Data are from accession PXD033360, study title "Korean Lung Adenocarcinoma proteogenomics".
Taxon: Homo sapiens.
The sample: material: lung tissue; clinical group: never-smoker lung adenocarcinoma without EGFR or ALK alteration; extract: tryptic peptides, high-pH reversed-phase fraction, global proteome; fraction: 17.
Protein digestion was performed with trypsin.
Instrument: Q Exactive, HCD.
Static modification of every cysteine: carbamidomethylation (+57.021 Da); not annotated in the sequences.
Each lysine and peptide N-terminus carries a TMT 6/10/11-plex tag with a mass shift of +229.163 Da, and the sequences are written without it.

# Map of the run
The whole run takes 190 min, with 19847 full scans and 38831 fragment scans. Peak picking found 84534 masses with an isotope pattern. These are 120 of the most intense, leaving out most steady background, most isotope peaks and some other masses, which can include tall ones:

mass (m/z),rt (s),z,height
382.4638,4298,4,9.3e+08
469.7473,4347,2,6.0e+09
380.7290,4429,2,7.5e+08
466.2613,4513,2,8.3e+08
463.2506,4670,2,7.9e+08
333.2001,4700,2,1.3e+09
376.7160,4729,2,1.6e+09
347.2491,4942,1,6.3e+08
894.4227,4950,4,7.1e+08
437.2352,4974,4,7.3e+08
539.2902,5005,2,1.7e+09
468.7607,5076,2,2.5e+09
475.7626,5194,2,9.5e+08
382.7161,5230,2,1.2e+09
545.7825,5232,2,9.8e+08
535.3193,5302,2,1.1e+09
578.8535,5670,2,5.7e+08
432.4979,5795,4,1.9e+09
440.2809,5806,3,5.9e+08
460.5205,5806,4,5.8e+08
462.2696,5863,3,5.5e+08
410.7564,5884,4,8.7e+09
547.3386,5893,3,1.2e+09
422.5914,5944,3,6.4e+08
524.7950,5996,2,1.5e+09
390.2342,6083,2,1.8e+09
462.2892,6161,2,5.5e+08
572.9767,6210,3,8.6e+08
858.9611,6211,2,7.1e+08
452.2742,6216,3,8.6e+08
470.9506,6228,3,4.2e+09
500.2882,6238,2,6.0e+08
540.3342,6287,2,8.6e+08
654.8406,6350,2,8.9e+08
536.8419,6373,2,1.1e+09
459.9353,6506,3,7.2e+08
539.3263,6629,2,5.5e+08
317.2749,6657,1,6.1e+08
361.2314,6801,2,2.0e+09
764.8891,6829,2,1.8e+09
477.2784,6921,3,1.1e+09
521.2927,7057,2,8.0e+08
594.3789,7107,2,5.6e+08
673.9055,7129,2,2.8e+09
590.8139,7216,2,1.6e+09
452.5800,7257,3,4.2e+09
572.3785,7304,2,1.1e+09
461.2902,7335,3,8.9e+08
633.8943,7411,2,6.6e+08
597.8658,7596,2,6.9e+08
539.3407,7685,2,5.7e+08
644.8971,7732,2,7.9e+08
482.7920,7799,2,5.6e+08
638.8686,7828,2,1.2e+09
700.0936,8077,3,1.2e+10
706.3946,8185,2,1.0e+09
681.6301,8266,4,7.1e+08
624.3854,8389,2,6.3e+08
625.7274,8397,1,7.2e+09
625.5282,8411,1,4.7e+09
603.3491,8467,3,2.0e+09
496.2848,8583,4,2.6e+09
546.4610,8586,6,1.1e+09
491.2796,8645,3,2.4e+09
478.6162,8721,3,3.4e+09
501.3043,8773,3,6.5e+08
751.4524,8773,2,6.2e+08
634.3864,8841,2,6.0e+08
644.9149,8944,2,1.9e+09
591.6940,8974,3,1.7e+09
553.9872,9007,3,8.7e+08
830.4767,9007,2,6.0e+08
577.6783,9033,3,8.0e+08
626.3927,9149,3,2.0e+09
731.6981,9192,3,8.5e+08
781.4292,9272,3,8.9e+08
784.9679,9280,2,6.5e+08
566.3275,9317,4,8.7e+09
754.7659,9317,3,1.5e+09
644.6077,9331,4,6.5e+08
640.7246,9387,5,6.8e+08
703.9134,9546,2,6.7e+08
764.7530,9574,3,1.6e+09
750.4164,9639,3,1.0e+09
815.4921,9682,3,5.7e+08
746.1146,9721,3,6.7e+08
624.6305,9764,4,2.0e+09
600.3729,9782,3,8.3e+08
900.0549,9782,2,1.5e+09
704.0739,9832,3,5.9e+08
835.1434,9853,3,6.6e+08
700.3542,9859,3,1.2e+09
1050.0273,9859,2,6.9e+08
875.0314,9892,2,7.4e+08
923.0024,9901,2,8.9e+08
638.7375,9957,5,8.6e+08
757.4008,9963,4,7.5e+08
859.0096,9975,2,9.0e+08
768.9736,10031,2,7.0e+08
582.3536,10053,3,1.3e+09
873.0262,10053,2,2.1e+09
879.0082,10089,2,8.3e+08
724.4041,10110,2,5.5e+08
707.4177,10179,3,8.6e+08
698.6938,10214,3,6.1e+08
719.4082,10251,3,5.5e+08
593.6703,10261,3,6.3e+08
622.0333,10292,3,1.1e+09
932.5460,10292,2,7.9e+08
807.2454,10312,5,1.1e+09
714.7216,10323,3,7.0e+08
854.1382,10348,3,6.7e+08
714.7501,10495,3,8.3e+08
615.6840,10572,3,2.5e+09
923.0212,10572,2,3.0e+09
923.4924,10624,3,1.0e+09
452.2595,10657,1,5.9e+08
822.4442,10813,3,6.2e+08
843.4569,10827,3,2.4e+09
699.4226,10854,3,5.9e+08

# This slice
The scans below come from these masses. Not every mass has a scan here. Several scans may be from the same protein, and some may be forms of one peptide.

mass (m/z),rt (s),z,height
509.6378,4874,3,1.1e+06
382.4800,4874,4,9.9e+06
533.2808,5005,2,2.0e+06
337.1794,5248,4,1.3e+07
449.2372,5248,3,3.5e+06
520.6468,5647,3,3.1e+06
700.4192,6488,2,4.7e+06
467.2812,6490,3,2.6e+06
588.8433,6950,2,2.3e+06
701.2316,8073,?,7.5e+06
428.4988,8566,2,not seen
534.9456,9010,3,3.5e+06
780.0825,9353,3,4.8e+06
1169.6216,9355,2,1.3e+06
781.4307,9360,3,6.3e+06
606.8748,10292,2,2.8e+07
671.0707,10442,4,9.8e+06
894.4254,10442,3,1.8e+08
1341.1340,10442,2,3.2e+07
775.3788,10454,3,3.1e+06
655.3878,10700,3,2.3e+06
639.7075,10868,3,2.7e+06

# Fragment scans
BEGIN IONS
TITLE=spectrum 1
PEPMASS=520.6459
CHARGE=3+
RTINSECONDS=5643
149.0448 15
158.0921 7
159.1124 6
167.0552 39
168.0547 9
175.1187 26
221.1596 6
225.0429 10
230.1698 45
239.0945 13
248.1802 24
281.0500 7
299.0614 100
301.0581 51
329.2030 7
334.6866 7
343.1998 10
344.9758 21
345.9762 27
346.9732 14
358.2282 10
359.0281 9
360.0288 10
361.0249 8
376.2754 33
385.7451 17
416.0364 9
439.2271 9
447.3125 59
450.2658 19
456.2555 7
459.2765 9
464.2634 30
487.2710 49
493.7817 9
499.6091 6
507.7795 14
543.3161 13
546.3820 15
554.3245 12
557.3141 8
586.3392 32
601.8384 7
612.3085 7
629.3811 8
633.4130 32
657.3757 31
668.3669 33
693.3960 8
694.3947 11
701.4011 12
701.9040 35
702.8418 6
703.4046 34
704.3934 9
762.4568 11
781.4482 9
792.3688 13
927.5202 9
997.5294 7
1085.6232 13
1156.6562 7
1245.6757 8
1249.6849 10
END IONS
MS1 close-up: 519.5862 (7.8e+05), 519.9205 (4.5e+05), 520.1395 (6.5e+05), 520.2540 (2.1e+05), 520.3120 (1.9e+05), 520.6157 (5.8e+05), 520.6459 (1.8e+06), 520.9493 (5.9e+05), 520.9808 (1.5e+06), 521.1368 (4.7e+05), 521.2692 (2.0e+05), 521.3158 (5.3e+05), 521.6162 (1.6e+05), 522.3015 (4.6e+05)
Interpreted peaks: 376.28 is y_1 | 447.31 is y_2 | 546.38 is y_3 | 633.41 is y_4 | 762.46 is y_5 | 343.20 is b_4++ | 927.52 is b_6 | 464.26 is b_6++ | 507.78 is b_7++ | 557.31 is b_8++ | 554.32 is b_3-NH3 | 668.37 is b_4-NH3 | 334.69 is b_4-NH3++ | 781.45 is b_5-NH3 | 997.53 is b_7-NH3 | 230.17 is intact tag
Rank 1: GRQNLESVAK (confidence 99%)

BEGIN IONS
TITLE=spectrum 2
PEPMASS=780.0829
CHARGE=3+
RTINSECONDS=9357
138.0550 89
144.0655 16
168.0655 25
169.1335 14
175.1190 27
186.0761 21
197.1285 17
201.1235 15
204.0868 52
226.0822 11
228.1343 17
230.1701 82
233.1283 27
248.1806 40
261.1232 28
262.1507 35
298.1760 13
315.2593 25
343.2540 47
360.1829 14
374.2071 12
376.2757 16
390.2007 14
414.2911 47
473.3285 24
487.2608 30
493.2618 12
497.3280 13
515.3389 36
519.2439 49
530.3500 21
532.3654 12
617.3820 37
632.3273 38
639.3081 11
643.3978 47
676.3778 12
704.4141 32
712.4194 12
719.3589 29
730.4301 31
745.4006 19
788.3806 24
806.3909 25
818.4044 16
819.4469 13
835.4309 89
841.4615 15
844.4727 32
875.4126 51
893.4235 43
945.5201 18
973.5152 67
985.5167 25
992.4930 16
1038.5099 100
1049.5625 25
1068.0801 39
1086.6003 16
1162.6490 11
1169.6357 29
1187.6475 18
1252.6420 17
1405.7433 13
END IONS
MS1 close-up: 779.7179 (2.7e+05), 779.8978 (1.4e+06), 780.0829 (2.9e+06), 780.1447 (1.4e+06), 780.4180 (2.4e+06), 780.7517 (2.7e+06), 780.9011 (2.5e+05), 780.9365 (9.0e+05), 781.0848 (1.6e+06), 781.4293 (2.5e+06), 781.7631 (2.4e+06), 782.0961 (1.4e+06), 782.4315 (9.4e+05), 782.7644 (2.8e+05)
Interpreted peaks: 175.12 is y_1 | 262.15 is y_2 | 639.31 is y_5 | 835.43 is y_7 | 1049.56 is y_9 | 1162.65 is y_10 | 1405.74 is y_12 | 343.25 is b_1 | 414.29 is b_2 | 515.34 is b_3 | 643.40 is b_4 | 730.43 is b_5 | 844.47 is b_6 | 973.52 is b_7 | 1086.60 is b_8 | 1187.65 is b_9 | 261.12 is y_4-NH3++ | 818.40 is y_7-NH3 | 497.33 is b_3-H2O | 712.42 is b_5-H2O | 1169.64 is b_9-H2O | 315.26 is a_1 | 945.52 is a_7 | 138.06 is ox HexNAc fragment | 144.07 is ox HexNAc fragment | 168.07 is ox HexNAc-2H2O | 186.08 is ox HexNAc-H2O | 204.09 is ox HexNAc | 1068.08 is Y0++ | 169.13 is int PV-CO | 197.13 is int PV | 201.12 is int VT | 298.18 is int PVT | 230.17 is intact tag
Rank 1: LATQSNEITIPVTFESR, carrying O-linked sugar of composition HexNAc1 (+203.079 Da) at an undetermined site (confidence 90%)

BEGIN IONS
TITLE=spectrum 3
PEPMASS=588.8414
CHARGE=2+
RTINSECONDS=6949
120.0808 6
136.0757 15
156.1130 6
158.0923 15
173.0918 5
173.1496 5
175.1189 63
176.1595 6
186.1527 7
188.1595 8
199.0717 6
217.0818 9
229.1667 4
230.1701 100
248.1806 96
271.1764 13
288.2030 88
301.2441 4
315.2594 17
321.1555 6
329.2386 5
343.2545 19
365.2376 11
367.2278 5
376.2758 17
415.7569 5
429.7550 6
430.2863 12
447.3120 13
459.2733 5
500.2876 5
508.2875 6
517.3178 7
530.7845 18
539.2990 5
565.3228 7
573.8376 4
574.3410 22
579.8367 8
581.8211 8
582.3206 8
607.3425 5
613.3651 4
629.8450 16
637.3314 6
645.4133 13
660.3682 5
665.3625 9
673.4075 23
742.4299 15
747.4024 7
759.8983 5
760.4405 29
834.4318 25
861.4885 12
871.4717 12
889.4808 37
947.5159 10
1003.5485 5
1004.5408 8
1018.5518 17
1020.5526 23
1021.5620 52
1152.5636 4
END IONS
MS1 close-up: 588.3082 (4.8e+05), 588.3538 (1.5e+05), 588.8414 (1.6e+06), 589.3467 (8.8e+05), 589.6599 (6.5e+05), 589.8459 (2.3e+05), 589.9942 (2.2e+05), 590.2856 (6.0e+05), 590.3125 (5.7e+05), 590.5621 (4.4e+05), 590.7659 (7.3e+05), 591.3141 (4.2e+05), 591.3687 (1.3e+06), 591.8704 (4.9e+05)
Interpreted peaks: 175.12 is y_1 | 288.20 is y_2 | 660.37 is y_6 | 747.40 is y_7 | 834.43 is y_8 | 343.25 is b_1 | 430.29 is b_2 | 517.32 is b_3 | 574.34 is b_4 | 673.41 is b_5 | 760.44 is b_6 | 889.48 is b_7 | 158.09 is y_1-NH3 | 271.18 is y_2-NH3 | 742.43 is b_6-H2O | 871.47 is b_7-H2O | 315.26 is a_1 | 645.41 is a_5 | 861.49 is a_7 | 579.84 is parent-H2O++ | 199.07 is int SE-H2O | 217.08 is int SE | 230.17 is intact tag
Rank 1: LSSGVSEIR (confidence 99%)

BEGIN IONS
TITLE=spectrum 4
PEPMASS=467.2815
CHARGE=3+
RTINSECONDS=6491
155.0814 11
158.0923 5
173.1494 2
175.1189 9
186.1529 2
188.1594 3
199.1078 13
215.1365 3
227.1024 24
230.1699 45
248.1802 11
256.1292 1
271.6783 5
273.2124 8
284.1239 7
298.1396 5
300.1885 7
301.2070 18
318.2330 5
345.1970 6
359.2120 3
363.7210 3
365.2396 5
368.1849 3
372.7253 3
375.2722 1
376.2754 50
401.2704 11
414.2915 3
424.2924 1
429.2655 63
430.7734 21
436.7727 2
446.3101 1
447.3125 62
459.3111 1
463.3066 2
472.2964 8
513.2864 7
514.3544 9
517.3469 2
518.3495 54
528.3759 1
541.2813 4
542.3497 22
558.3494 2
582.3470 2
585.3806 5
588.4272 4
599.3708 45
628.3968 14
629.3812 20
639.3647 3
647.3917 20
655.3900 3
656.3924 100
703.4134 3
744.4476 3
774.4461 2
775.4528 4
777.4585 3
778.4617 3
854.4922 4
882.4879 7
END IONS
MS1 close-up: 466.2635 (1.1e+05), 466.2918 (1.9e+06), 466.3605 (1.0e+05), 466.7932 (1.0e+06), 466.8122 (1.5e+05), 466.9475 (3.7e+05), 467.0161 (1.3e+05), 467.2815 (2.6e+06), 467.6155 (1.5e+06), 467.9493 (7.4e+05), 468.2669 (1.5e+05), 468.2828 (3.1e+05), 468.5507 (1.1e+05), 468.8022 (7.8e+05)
Interpreted peaks: 376.28 is y_1 | 447.31 is y_2 | 518.35 is y_3 | 647.39 is y_4 | 744.45 is y_5 | 372.73 is y_5++ | 301.21 is b_1 | 429.27 is b_2 | 542.35 is b_3 | 599.37 is b_4 | 656.39 is b_5 | 882.49 is b_7 | 629.38 is y_4-H2O | 363.72 is y_5-H2O++ | 582.35 is b_4-NH3 | 639.36 is b_5-NH3 | 273.21 is a_1 | 401.27 is a_2 | 514.35 is a_3 | 628.40 is a_5 | 854.49 is a_7 | 155.08 is int GP | 199.11 is int PE-CO | 227.10 is int PE | 284.12 is int GPE | 298.14 is int PEA | 230.17 is intact tag
Rank 1: AQLGGPEAAK (confidence 99%)

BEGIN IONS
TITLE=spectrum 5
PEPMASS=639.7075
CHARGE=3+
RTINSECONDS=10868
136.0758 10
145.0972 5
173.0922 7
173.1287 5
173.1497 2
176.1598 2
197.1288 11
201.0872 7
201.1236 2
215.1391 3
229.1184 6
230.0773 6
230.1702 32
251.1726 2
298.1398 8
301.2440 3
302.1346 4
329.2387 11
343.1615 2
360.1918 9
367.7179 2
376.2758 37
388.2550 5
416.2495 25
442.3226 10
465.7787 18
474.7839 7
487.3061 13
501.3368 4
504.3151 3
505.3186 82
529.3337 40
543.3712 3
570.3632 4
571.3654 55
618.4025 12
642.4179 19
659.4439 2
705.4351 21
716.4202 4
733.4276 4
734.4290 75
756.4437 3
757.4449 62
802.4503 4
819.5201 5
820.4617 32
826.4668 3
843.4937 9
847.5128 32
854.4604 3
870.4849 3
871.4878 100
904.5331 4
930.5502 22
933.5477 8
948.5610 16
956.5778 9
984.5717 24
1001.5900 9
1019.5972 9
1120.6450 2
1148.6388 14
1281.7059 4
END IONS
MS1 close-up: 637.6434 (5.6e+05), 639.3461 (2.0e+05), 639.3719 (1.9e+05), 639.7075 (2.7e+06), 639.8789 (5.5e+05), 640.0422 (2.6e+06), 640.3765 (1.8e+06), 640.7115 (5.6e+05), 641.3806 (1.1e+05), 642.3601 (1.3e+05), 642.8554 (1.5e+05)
Interpreted peaks: 376.28 is y_1 | 505.32 is y_2 | 618.40 is y_3 | 705.44 is y_4 | 820.46 is y_5 | 933.55 is y_6 | 416.25 is b_1 | 529.33 is b_2 | 642.42 is b_3 | 757.44 is b_4 | 871.49 is b_5 | 984.57 is b_6 | 487.31 is y_2-H2O | 802.45 is y_5-H2O | 854.46 is b_5-NH3 | 1281.71 is b_9-H2O | 388.26 is a_1 | 501.34 is a_2 | 843.49 is a_5 | 956.58 is a_6 | 173.13 is int SI-CO | 201.12 is int SI | 229.12 is int ID | 230.08 is int DN | 343.16 is int IDN | 230.17 is intact tag
Rank 1: WIIDNIIDSIEK (confidence 99%)

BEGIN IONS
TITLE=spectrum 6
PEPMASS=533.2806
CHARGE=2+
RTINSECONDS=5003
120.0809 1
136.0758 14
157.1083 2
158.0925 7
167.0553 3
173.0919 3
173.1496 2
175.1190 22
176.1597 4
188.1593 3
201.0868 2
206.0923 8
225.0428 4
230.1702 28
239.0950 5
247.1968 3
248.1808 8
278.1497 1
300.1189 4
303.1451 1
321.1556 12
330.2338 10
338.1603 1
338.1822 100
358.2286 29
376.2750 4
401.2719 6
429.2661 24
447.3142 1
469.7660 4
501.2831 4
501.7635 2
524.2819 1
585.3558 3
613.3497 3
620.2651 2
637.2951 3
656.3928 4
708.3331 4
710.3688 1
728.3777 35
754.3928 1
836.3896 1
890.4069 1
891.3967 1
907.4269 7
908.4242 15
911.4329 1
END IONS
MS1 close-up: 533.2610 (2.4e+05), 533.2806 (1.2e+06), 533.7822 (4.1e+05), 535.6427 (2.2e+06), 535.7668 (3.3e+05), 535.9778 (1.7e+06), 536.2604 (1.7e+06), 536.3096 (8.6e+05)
Interpreted peaks: 175.12 is y_1 | 338.18 is y_2 | 637.30 is y_5 | 708.33 is y_6 | 358.23 is b_1 | 429.27 is b_2 | 613.35 is b_4 | 728.38 is b_5 | 157.11 is y_1-H2O | 158.09 is y_1-NH3 | 321.16 is y_2-NH3 | 620.27 is y_5-NH3 | 710.37 is b_5-H2O | 330.23 is a_1 | 401.27 is a_2 | 585.36 is a_4 | 300.12 is int PSD | 136.08 is imm(Y) | 230.17 is intact tag
Rank 1: QAPSDYR (confidence 95%)

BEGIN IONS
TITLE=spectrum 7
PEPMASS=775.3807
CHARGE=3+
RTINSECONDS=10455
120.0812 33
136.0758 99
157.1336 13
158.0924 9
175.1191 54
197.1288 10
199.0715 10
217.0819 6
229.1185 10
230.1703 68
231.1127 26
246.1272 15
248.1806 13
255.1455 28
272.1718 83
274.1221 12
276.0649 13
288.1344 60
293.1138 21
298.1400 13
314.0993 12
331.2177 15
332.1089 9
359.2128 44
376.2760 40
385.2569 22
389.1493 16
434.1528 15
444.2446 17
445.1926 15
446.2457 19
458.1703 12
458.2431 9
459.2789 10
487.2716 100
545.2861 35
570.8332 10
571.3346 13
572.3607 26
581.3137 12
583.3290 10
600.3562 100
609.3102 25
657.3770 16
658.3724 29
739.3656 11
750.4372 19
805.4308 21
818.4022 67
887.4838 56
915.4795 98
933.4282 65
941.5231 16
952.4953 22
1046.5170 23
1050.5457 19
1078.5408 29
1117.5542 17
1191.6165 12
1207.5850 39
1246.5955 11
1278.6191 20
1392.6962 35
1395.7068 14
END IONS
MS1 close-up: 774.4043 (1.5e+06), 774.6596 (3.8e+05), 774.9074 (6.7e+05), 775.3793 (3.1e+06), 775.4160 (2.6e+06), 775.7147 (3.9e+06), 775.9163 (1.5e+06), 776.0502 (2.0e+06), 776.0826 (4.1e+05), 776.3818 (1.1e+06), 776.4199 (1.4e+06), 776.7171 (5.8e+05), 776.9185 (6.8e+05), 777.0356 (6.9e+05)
Interpreted peaks: 175.12 is y_1 | 272.17 is y_2 | 385.26 is y_3 | 545.29 is y_4 | 658.37 is y_5 | 818.40 is y_6 | 933.43 is y_7 | 1046.52 is y_8 | 1117.55 is y_9 | 1246.60 is y_10 | 359.21 is b_1 | 487.27 is b_2 | 600.36 is b_3 | 657.38 is b_4 | 915.48 is b_6 | 1078.54 is b_7 | 1207.59 is b_8 | 1278.62 is b_9 | 158.09 is y_1-NH3 | 255.15 is y_2-NH3 | 583.33 is b_3-NH3 | 331.22 is a_1 | 459.28 is a_2 | 572.36 is a_3 | 887.48 is a_6 | 1050.55 is a_7 | 229.12 is int LD | 246.13 is int CL-CO | 274.12 is int CL | 276.06 is int DC | 293.11 is int YE | 389.15 is int LDC | 434.15 is int CLC | 120.08 is imm(F) | 136.08 is imm(Y) | 230.17 is intact tag
Rank 1: EQLGE(-h2o)FYEALDCLCIPR (confidence 90%)

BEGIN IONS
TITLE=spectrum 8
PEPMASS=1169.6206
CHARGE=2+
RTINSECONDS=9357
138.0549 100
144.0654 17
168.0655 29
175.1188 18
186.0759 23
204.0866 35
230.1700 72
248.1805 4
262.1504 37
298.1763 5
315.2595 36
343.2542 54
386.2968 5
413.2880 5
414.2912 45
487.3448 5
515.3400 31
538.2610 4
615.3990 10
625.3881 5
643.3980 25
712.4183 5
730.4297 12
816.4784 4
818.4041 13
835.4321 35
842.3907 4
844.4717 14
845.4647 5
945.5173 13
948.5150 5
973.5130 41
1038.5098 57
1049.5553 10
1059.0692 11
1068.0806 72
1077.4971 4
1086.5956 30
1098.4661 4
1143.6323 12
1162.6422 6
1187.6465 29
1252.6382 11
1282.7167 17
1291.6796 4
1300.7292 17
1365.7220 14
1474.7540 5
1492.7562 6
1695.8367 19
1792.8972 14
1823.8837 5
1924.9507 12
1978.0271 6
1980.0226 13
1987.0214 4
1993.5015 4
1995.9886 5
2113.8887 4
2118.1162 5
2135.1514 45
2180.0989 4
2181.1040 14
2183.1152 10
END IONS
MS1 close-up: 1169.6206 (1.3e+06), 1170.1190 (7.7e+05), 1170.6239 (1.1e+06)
Interpreted peaks: 175.12 is y_1 | 262.15 is y_2 | 538.26 is y_4 | 835.43 is y_7 | 948.52 is y_8 | 1049.56 is y_9 | 1162.64 is y_10 | 1291.68 is y_11 | 1492.76 is y_13 | 1792.90 is y_16 | 343.25 is b_1 | 414.29 is b_2 | 515.34 is b_3 | 643.40 is b_4 | 730.43 is b_5 | 844.47 is b_6 | 973.51 is b_7 | 1086.60 is b_8 | 1187.65 is b_9 | 1300.73 is b_10 | 818.40 is y_7-NH3 | 1474.75 is y_13-H2O | 625.39 is b_4-H2O | 712.42 is b_5-H2O | 1282.72 is b_10-H2O | 315.26 is a_1 | 386.30 is a_2 | 487.34 is a_3 | 615.40 is a_4 | 816.48 is a_6 | 945.52 is a_7 | 138.05 is ox HexNAc fragment | 144.07 is ox HexNAc fragment | 168.07 is ox HexNAc-2H2O | 186.08 is ox HexNAc-H2O | 204.09 is ox HexNAc | 1068.08 is Y0++ | 2135.15 is Y0 | 298.18 is int PVT | 230.17 is intact tag
Rank 1: LATQSNEITIPVTFESR with O-linked sugar of composition HexNAc1 (+203.079 Da); the site is not settled (confidence 90%)

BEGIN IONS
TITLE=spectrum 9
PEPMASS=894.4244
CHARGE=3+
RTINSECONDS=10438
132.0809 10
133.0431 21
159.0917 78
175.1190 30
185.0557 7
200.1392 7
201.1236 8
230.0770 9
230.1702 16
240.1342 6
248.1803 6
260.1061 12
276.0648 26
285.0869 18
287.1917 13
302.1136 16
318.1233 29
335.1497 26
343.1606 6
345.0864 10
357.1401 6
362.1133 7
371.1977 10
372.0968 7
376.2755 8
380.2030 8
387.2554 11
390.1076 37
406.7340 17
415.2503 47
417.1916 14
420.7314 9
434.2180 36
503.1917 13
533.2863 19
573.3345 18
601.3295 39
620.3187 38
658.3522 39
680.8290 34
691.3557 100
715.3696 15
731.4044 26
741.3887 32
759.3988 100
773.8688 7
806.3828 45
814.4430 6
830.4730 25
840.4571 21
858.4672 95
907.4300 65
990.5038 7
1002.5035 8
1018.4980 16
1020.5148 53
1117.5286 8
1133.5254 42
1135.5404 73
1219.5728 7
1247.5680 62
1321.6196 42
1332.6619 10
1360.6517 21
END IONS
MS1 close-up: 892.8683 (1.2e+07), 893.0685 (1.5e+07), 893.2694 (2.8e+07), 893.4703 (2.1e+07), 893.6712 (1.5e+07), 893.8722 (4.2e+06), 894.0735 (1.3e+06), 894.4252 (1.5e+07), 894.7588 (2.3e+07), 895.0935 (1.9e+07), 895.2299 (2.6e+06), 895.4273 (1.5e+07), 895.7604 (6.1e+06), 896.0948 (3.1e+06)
Interpreted peaks: 175.12 is y_1 | 335.15 is y_2 | 434.22 is y_3 | 533.29 is y_4 | 620.32 is y_5 | 691.36 is y_6 | 806.38 is y_7 | 907.43 is y_8 | 1020.51 is y_9 | 1135.54 is y_10 | 1321.62 is y_11 | 287.19 is b_1 | 415.25 is b_2 | 601.33 is b_3 | 658.35 is b_4 | 759.40 is b_5 | 858.47 is b_6 | 1018.50 is b_7 | 1133.53 is b_8 | 1247.57 is b_9 | 1360.65 is b_10 | 318.12 is y_2-NH3 | 417.19 is y_3-NH3 | 1002.50 is y_9-H2O | 1117.53 is y_10-H2O | 741.39 is b_5-H2O | 840.46 is b_6-H2O | 387.26 is a_2 | 573.33 is a_3 | 731.40 is a_5 | 830.47 is a_6 | 990.50 is a_7 | 1219.57 is a_9 | 1332.66 is a_10 | 201.12 is int TV | 230.08 is int DN | 260.11 is int VC | 276.06 is int CD | 302.11 is int WD | 343.16 is int DNL | 390.11 is int CDN | 503.19 is int CDNL | 133.04 is imm(C(cam)) | 159.09 is imm(W) | 230.17 is intact tag
Rank 1: GQWGTVCDNLWDLTDASVVCR (confidence 99%)

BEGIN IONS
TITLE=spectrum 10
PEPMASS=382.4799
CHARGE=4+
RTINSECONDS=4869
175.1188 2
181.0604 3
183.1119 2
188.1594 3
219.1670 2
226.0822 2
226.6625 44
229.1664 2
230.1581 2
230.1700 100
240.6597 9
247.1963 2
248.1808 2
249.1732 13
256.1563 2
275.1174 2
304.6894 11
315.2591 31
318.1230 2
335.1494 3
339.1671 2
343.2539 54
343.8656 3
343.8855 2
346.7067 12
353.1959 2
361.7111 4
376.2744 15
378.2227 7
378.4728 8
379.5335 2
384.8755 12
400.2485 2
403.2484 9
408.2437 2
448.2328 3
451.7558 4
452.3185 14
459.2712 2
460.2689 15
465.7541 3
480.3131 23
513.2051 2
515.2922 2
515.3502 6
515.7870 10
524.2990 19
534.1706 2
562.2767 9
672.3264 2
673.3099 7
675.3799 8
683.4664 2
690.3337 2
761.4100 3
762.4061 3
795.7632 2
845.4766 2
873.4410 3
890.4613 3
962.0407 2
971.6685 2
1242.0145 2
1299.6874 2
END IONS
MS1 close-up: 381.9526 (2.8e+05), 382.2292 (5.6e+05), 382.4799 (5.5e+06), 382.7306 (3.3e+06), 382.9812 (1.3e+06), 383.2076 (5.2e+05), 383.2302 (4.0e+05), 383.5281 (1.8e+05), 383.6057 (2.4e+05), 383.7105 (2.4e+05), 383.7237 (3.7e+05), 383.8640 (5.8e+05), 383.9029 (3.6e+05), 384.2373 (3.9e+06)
Interpreted peaks: 376.27 is y_1 | 346.71 is y_3++ | 403.25 is y_4++ | 460.27 is y_5++ | 524.30 is y_6++ | 343.25 is b_1 | 480.31 is b_2 | 240.66 is b_2++ | 304.69 is b_3++ | 361.71 is b_4++ | 515.35 is y_2-NH3 | 675.38 is y_3-NH3 | 451.76 is y_5-NH3++ | 515.79 is y_6-NH3++ | 353.20 is b_4-NH3++ | 315.26 is a_1 | 452.32 is a_2 | 378.22 is parent-NH3++++ | 230.17 is intact tag | 378.47 is parent-NH3++++ isotope
Rank 1: LHQNICRK (confidence 99%)

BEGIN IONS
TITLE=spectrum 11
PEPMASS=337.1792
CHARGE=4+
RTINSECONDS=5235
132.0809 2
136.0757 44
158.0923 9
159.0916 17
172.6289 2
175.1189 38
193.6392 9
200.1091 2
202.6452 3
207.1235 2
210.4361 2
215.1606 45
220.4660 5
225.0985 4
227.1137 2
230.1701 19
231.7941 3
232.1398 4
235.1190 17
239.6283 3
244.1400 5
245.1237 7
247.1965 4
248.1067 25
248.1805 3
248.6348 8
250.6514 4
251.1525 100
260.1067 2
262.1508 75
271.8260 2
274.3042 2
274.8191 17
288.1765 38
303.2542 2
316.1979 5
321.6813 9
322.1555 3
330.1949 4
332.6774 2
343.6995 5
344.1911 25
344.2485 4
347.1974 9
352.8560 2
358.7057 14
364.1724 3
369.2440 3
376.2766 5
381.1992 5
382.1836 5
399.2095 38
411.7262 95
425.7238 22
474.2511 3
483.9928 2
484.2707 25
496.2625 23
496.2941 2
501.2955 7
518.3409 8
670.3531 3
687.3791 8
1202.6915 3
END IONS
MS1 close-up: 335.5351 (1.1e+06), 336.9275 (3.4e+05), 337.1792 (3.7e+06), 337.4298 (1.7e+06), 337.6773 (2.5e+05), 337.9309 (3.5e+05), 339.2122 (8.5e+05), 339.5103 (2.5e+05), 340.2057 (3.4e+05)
Interpreted peaks: 175.12 is y_1 | 262.15 is y_2 | 399.21 is y_3 | 200.11 is y_3++ | 496.26 is y_4 | 248.63 is y_4++ | 193.64 is b_1++ | 501.30 is b_2 | 251.15 is b_2++ | 687.38 is b_3 | 344.19 is b_3++ | 425.72 is b_4++ | 474.25 is b_5++ | 158.09 is y_1-NH3 | 244.14 is y_2-H2O | 245.12 is y_2-NH3 | 381.20 is y_3-H2O | 382.18 is y_3-NH3 | 239.63 is y_4-H2O++ | 484.27 is b_2-NH3 | 670.35 is b_3-NH3 | 332.68 is parent-H2O++++ | 207.12 is int PH-CO | 225.10 is int HS | 235.12 is int PH | 136.08 is imm(Y) | 159.09 is imm(W) | 230.17 is intact tag
Rank 1: RDWYPHSR (confidence 99%)

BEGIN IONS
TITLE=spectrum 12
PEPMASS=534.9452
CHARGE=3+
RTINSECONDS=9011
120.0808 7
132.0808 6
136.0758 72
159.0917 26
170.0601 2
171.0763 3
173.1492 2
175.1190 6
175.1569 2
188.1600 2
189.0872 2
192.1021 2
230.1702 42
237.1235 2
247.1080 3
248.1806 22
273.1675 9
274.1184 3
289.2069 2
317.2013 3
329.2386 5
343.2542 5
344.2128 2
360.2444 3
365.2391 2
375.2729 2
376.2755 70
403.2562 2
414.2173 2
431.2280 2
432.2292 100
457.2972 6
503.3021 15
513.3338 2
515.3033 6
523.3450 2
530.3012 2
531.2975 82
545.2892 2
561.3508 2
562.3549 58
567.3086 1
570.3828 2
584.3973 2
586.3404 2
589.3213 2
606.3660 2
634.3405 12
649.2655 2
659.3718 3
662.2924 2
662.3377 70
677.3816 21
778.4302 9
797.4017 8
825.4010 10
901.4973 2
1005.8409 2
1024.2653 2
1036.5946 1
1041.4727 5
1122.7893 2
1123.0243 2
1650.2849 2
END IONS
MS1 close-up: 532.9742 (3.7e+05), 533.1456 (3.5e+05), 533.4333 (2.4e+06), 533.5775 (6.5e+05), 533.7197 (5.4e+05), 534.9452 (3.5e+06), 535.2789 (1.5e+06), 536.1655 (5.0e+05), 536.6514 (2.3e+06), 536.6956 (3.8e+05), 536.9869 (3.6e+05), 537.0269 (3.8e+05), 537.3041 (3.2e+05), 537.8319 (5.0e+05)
Interpreted peaks: 376.28 is y_1 | 562.35 is y_2 | 677.38 is y_3 | 778.43 is y_4 | 317.20 is b_1 | 432.23 is b_2 | 531.30 is b_3 | 662.34 is b_4 | 825.40 is b_5 | 1041.47 is b_7 | 273.17 is y_2-NH3++ | 659.37 is y_3-H2O | 414.22 is b_2-H2O | 289.21 is a_1 | 503.30 is a_3 | 634.34 is a_4 | 797.40 is a_5 | 136.08 is imm(Y) | 159.09 is imm(W) | 230.17 is intact tag
Rank 1: SDVMYTDWK (confidence 99%)

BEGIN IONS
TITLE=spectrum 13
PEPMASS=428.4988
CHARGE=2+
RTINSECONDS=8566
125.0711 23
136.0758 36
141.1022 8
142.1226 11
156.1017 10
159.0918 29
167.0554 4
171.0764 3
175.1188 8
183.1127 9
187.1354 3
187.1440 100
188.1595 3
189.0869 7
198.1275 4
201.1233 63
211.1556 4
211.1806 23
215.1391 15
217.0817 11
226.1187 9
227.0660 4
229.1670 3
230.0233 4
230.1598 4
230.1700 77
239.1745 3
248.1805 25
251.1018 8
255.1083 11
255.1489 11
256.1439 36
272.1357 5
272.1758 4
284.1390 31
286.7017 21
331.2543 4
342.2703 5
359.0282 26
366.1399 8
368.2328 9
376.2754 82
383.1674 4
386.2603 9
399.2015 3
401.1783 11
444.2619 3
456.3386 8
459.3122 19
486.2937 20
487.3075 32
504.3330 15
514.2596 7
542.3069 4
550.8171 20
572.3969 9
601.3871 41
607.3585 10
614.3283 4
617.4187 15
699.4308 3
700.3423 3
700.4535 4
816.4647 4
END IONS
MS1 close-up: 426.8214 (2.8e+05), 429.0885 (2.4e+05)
Interpreted peaks: -
Rank 1: unidentified

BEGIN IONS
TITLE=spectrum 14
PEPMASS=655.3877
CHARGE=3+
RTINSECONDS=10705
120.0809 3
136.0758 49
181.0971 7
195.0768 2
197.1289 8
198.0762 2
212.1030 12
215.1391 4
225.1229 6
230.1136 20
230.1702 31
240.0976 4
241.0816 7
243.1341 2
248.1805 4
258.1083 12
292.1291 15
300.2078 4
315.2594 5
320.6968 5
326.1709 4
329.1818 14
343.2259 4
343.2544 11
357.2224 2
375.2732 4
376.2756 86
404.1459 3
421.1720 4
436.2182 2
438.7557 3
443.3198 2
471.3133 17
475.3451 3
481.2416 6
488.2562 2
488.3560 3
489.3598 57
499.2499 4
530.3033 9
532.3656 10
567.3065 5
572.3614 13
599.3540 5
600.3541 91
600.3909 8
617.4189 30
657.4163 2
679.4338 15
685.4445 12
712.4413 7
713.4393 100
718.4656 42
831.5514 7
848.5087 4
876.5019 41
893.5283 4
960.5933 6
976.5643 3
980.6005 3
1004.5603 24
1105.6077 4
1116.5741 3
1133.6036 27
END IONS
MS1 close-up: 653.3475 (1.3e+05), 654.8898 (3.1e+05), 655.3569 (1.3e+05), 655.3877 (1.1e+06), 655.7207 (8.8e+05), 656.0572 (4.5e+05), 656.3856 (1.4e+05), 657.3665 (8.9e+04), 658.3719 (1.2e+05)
Interpreted peaks: 376.28 is y_1 | 489.36 is y_2 | 617.42 is y_3 | 718.47 is y_4 | 831.55 is y_5 | 960.59 is y_6 | 343.25 is b_1 | 471.31 is b_2 | 600.35 is b_3 | 713.44 is b_4 | 876.50 is b_5 | 1004.56 is b_6 | 1133.60 is b_7 | 600.39 is y_3-NH3 | 1116.57 is b_7-NH3 | 315.26 is a_1 | 443.32 is a_2 | 572.36 is a_3 | 685.44 is a_4 | 848.51 is a_5 | 976.56 is a_6 | 1105.61 is a_7 | 197.13 is int LT-H2O | 212.10 is int TQ-H2O | 215.14 is int LT | 225.12 is int EI-H2O | 230.11 is int TQ | 240.10 is int QE-H2O | 243.13 is int EI | 258.11 is int QE | 292.13 is int YQ | 421.17 is int YQE | 136.08 is imm(Y) | 230.17 is intact tag
Rank 1: LQEIYQELTQLK (confidence 99%)

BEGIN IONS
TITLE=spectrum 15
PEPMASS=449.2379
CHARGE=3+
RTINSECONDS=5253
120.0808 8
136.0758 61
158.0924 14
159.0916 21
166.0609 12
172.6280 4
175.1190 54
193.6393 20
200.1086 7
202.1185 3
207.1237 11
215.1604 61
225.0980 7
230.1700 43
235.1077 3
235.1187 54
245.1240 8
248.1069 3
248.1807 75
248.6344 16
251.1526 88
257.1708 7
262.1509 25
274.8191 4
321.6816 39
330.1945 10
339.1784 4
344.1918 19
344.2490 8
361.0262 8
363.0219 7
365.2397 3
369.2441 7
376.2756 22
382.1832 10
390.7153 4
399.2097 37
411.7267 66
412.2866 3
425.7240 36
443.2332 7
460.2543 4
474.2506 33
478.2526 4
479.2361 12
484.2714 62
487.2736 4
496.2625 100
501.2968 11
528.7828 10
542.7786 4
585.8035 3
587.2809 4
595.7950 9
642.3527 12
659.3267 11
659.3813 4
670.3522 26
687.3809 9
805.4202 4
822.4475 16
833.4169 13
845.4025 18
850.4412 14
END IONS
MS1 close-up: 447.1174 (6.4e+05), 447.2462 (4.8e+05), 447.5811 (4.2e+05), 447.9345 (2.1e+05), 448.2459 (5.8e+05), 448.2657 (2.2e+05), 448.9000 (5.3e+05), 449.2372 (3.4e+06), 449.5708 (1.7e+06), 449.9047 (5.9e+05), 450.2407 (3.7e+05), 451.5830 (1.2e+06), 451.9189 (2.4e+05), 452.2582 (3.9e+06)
The same neutral mass as scan 11, in a different charge state and at about the same time. Shared peaks include scan 11's b_4++, b_5++, y_1, y_2, y_3, y_3++, y_4 and y_4++.
Interpreted peaks: 175.12 is y_1 | 262.15 is y_2 | 399.21 is y_3 | 200.11 is y_3++ | 496.26 is y_4 | 248.63 is y_4++ | 659.33 is y_5 | 845.40 is y_6 | 193.64 is b_1++ | 501.30 is b_2 | 251.15 is b_2++ | 687.38 is b_3 | 344.19 is b_3++ | 850.44 is b_4 | 425.72 is b_4++ | 474.25 is b_5++ | 542.78 is b_6++ | 158.09 is y_1-NH3 | 245.12 is y_2-NH3 | 382.18 is y_3-NH3 | 478.25 is y_4-H2O | 479.24 is y_4-NH3 | 484.27 is b_2-NH3 | 670.35 is b_3-NH3 | 833.42 is b_4-NH3 | 659.38 is a_3 | 822.45 is a_4 | 443.23 is parent-H2O+++ | 207.12 is int PH-CO | 225.10 is int HS | 235.12 is int PH | 136.08 is imm(Y) | 159.09 is imm(W) | 230.17 is intact tag
Rank 1: RDWYPHSR (confidence 99%)

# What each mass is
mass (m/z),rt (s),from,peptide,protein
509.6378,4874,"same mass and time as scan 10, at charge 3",LHQNICRK,FARSB
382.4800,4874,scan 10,LHQNICRK,FARSB
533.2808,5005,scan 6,QAPSDYR,LGALS3BP
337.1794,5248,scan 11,RDWYPHSR,HSPB1
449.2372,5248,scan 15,RDWYPHSR,HSPB1
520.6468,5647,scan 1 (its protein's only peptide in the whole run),GRQNLESVAK,SCEL (rests on one peptide)
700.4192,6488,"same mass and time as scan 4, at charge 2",AQLGGPEAAK,HSPB1
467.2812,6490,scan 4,AQLGGPEAAK,HSPB1
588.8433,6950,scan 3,LSSGVSEIR,HSPB1
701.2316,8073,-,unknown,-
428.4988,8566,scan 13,unknown,-
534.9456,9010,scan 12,SDVMYTDWK,ORM2
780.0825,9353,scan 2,LATQSNEITIPVTFESR with O-linked sugar of composition HexNAc1 (+203.079 Da); the site is not settled,HSPB1
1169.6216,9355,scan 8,"LATQSNEITIPVTFESR and O-linked sugar of composition HexNAc1 (+203.079 Da), position not fixed by the fragments",HSPB1
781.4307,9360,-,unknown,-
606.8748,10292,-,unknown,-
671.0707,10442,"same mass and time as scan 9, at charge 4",GQWGTVCDNLWDLTDASVVCR,LGALS3BP
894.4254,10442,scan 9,GQWGTVCDNLWDLTDASVVCR,LGALS3BP
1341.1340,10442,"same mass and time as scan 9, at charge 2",GQWGTVCDNLWDLTDASVVCR,LGALS3BP
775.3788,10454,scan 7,EQLGE(-h2o)FYEALDCLCIPR,ORM2
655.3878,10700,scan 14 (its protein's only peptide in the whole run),LQEIYQELTQLK,CLEC4M (or a close relative) (rests on one peptide)
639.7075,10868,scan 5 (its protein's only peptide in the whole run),WIIDNIIDSIEK,TLR2 (rests on one peptide)

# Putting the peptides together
- Scans 2, 3, 4, 8, 11 and 15: 4 peptides of Heat shock protein beta-1 (HSPB1, P04792). These scans cover residues 20-27, 81-89 and 172-198 of its 205 residues.
- Scans 6 and 9: 2 peptides of Galectin-3-binding protein (LGALS3BP, Q08380). These scans cover residues 43-63 and 448-454 of its 585 residues.
- Scans 7 and 12: 2 peptides of Alpha-1-acid glycoprotein 2 (ORM2, P19652). These scans cover residues 154-179 of its 201 residues.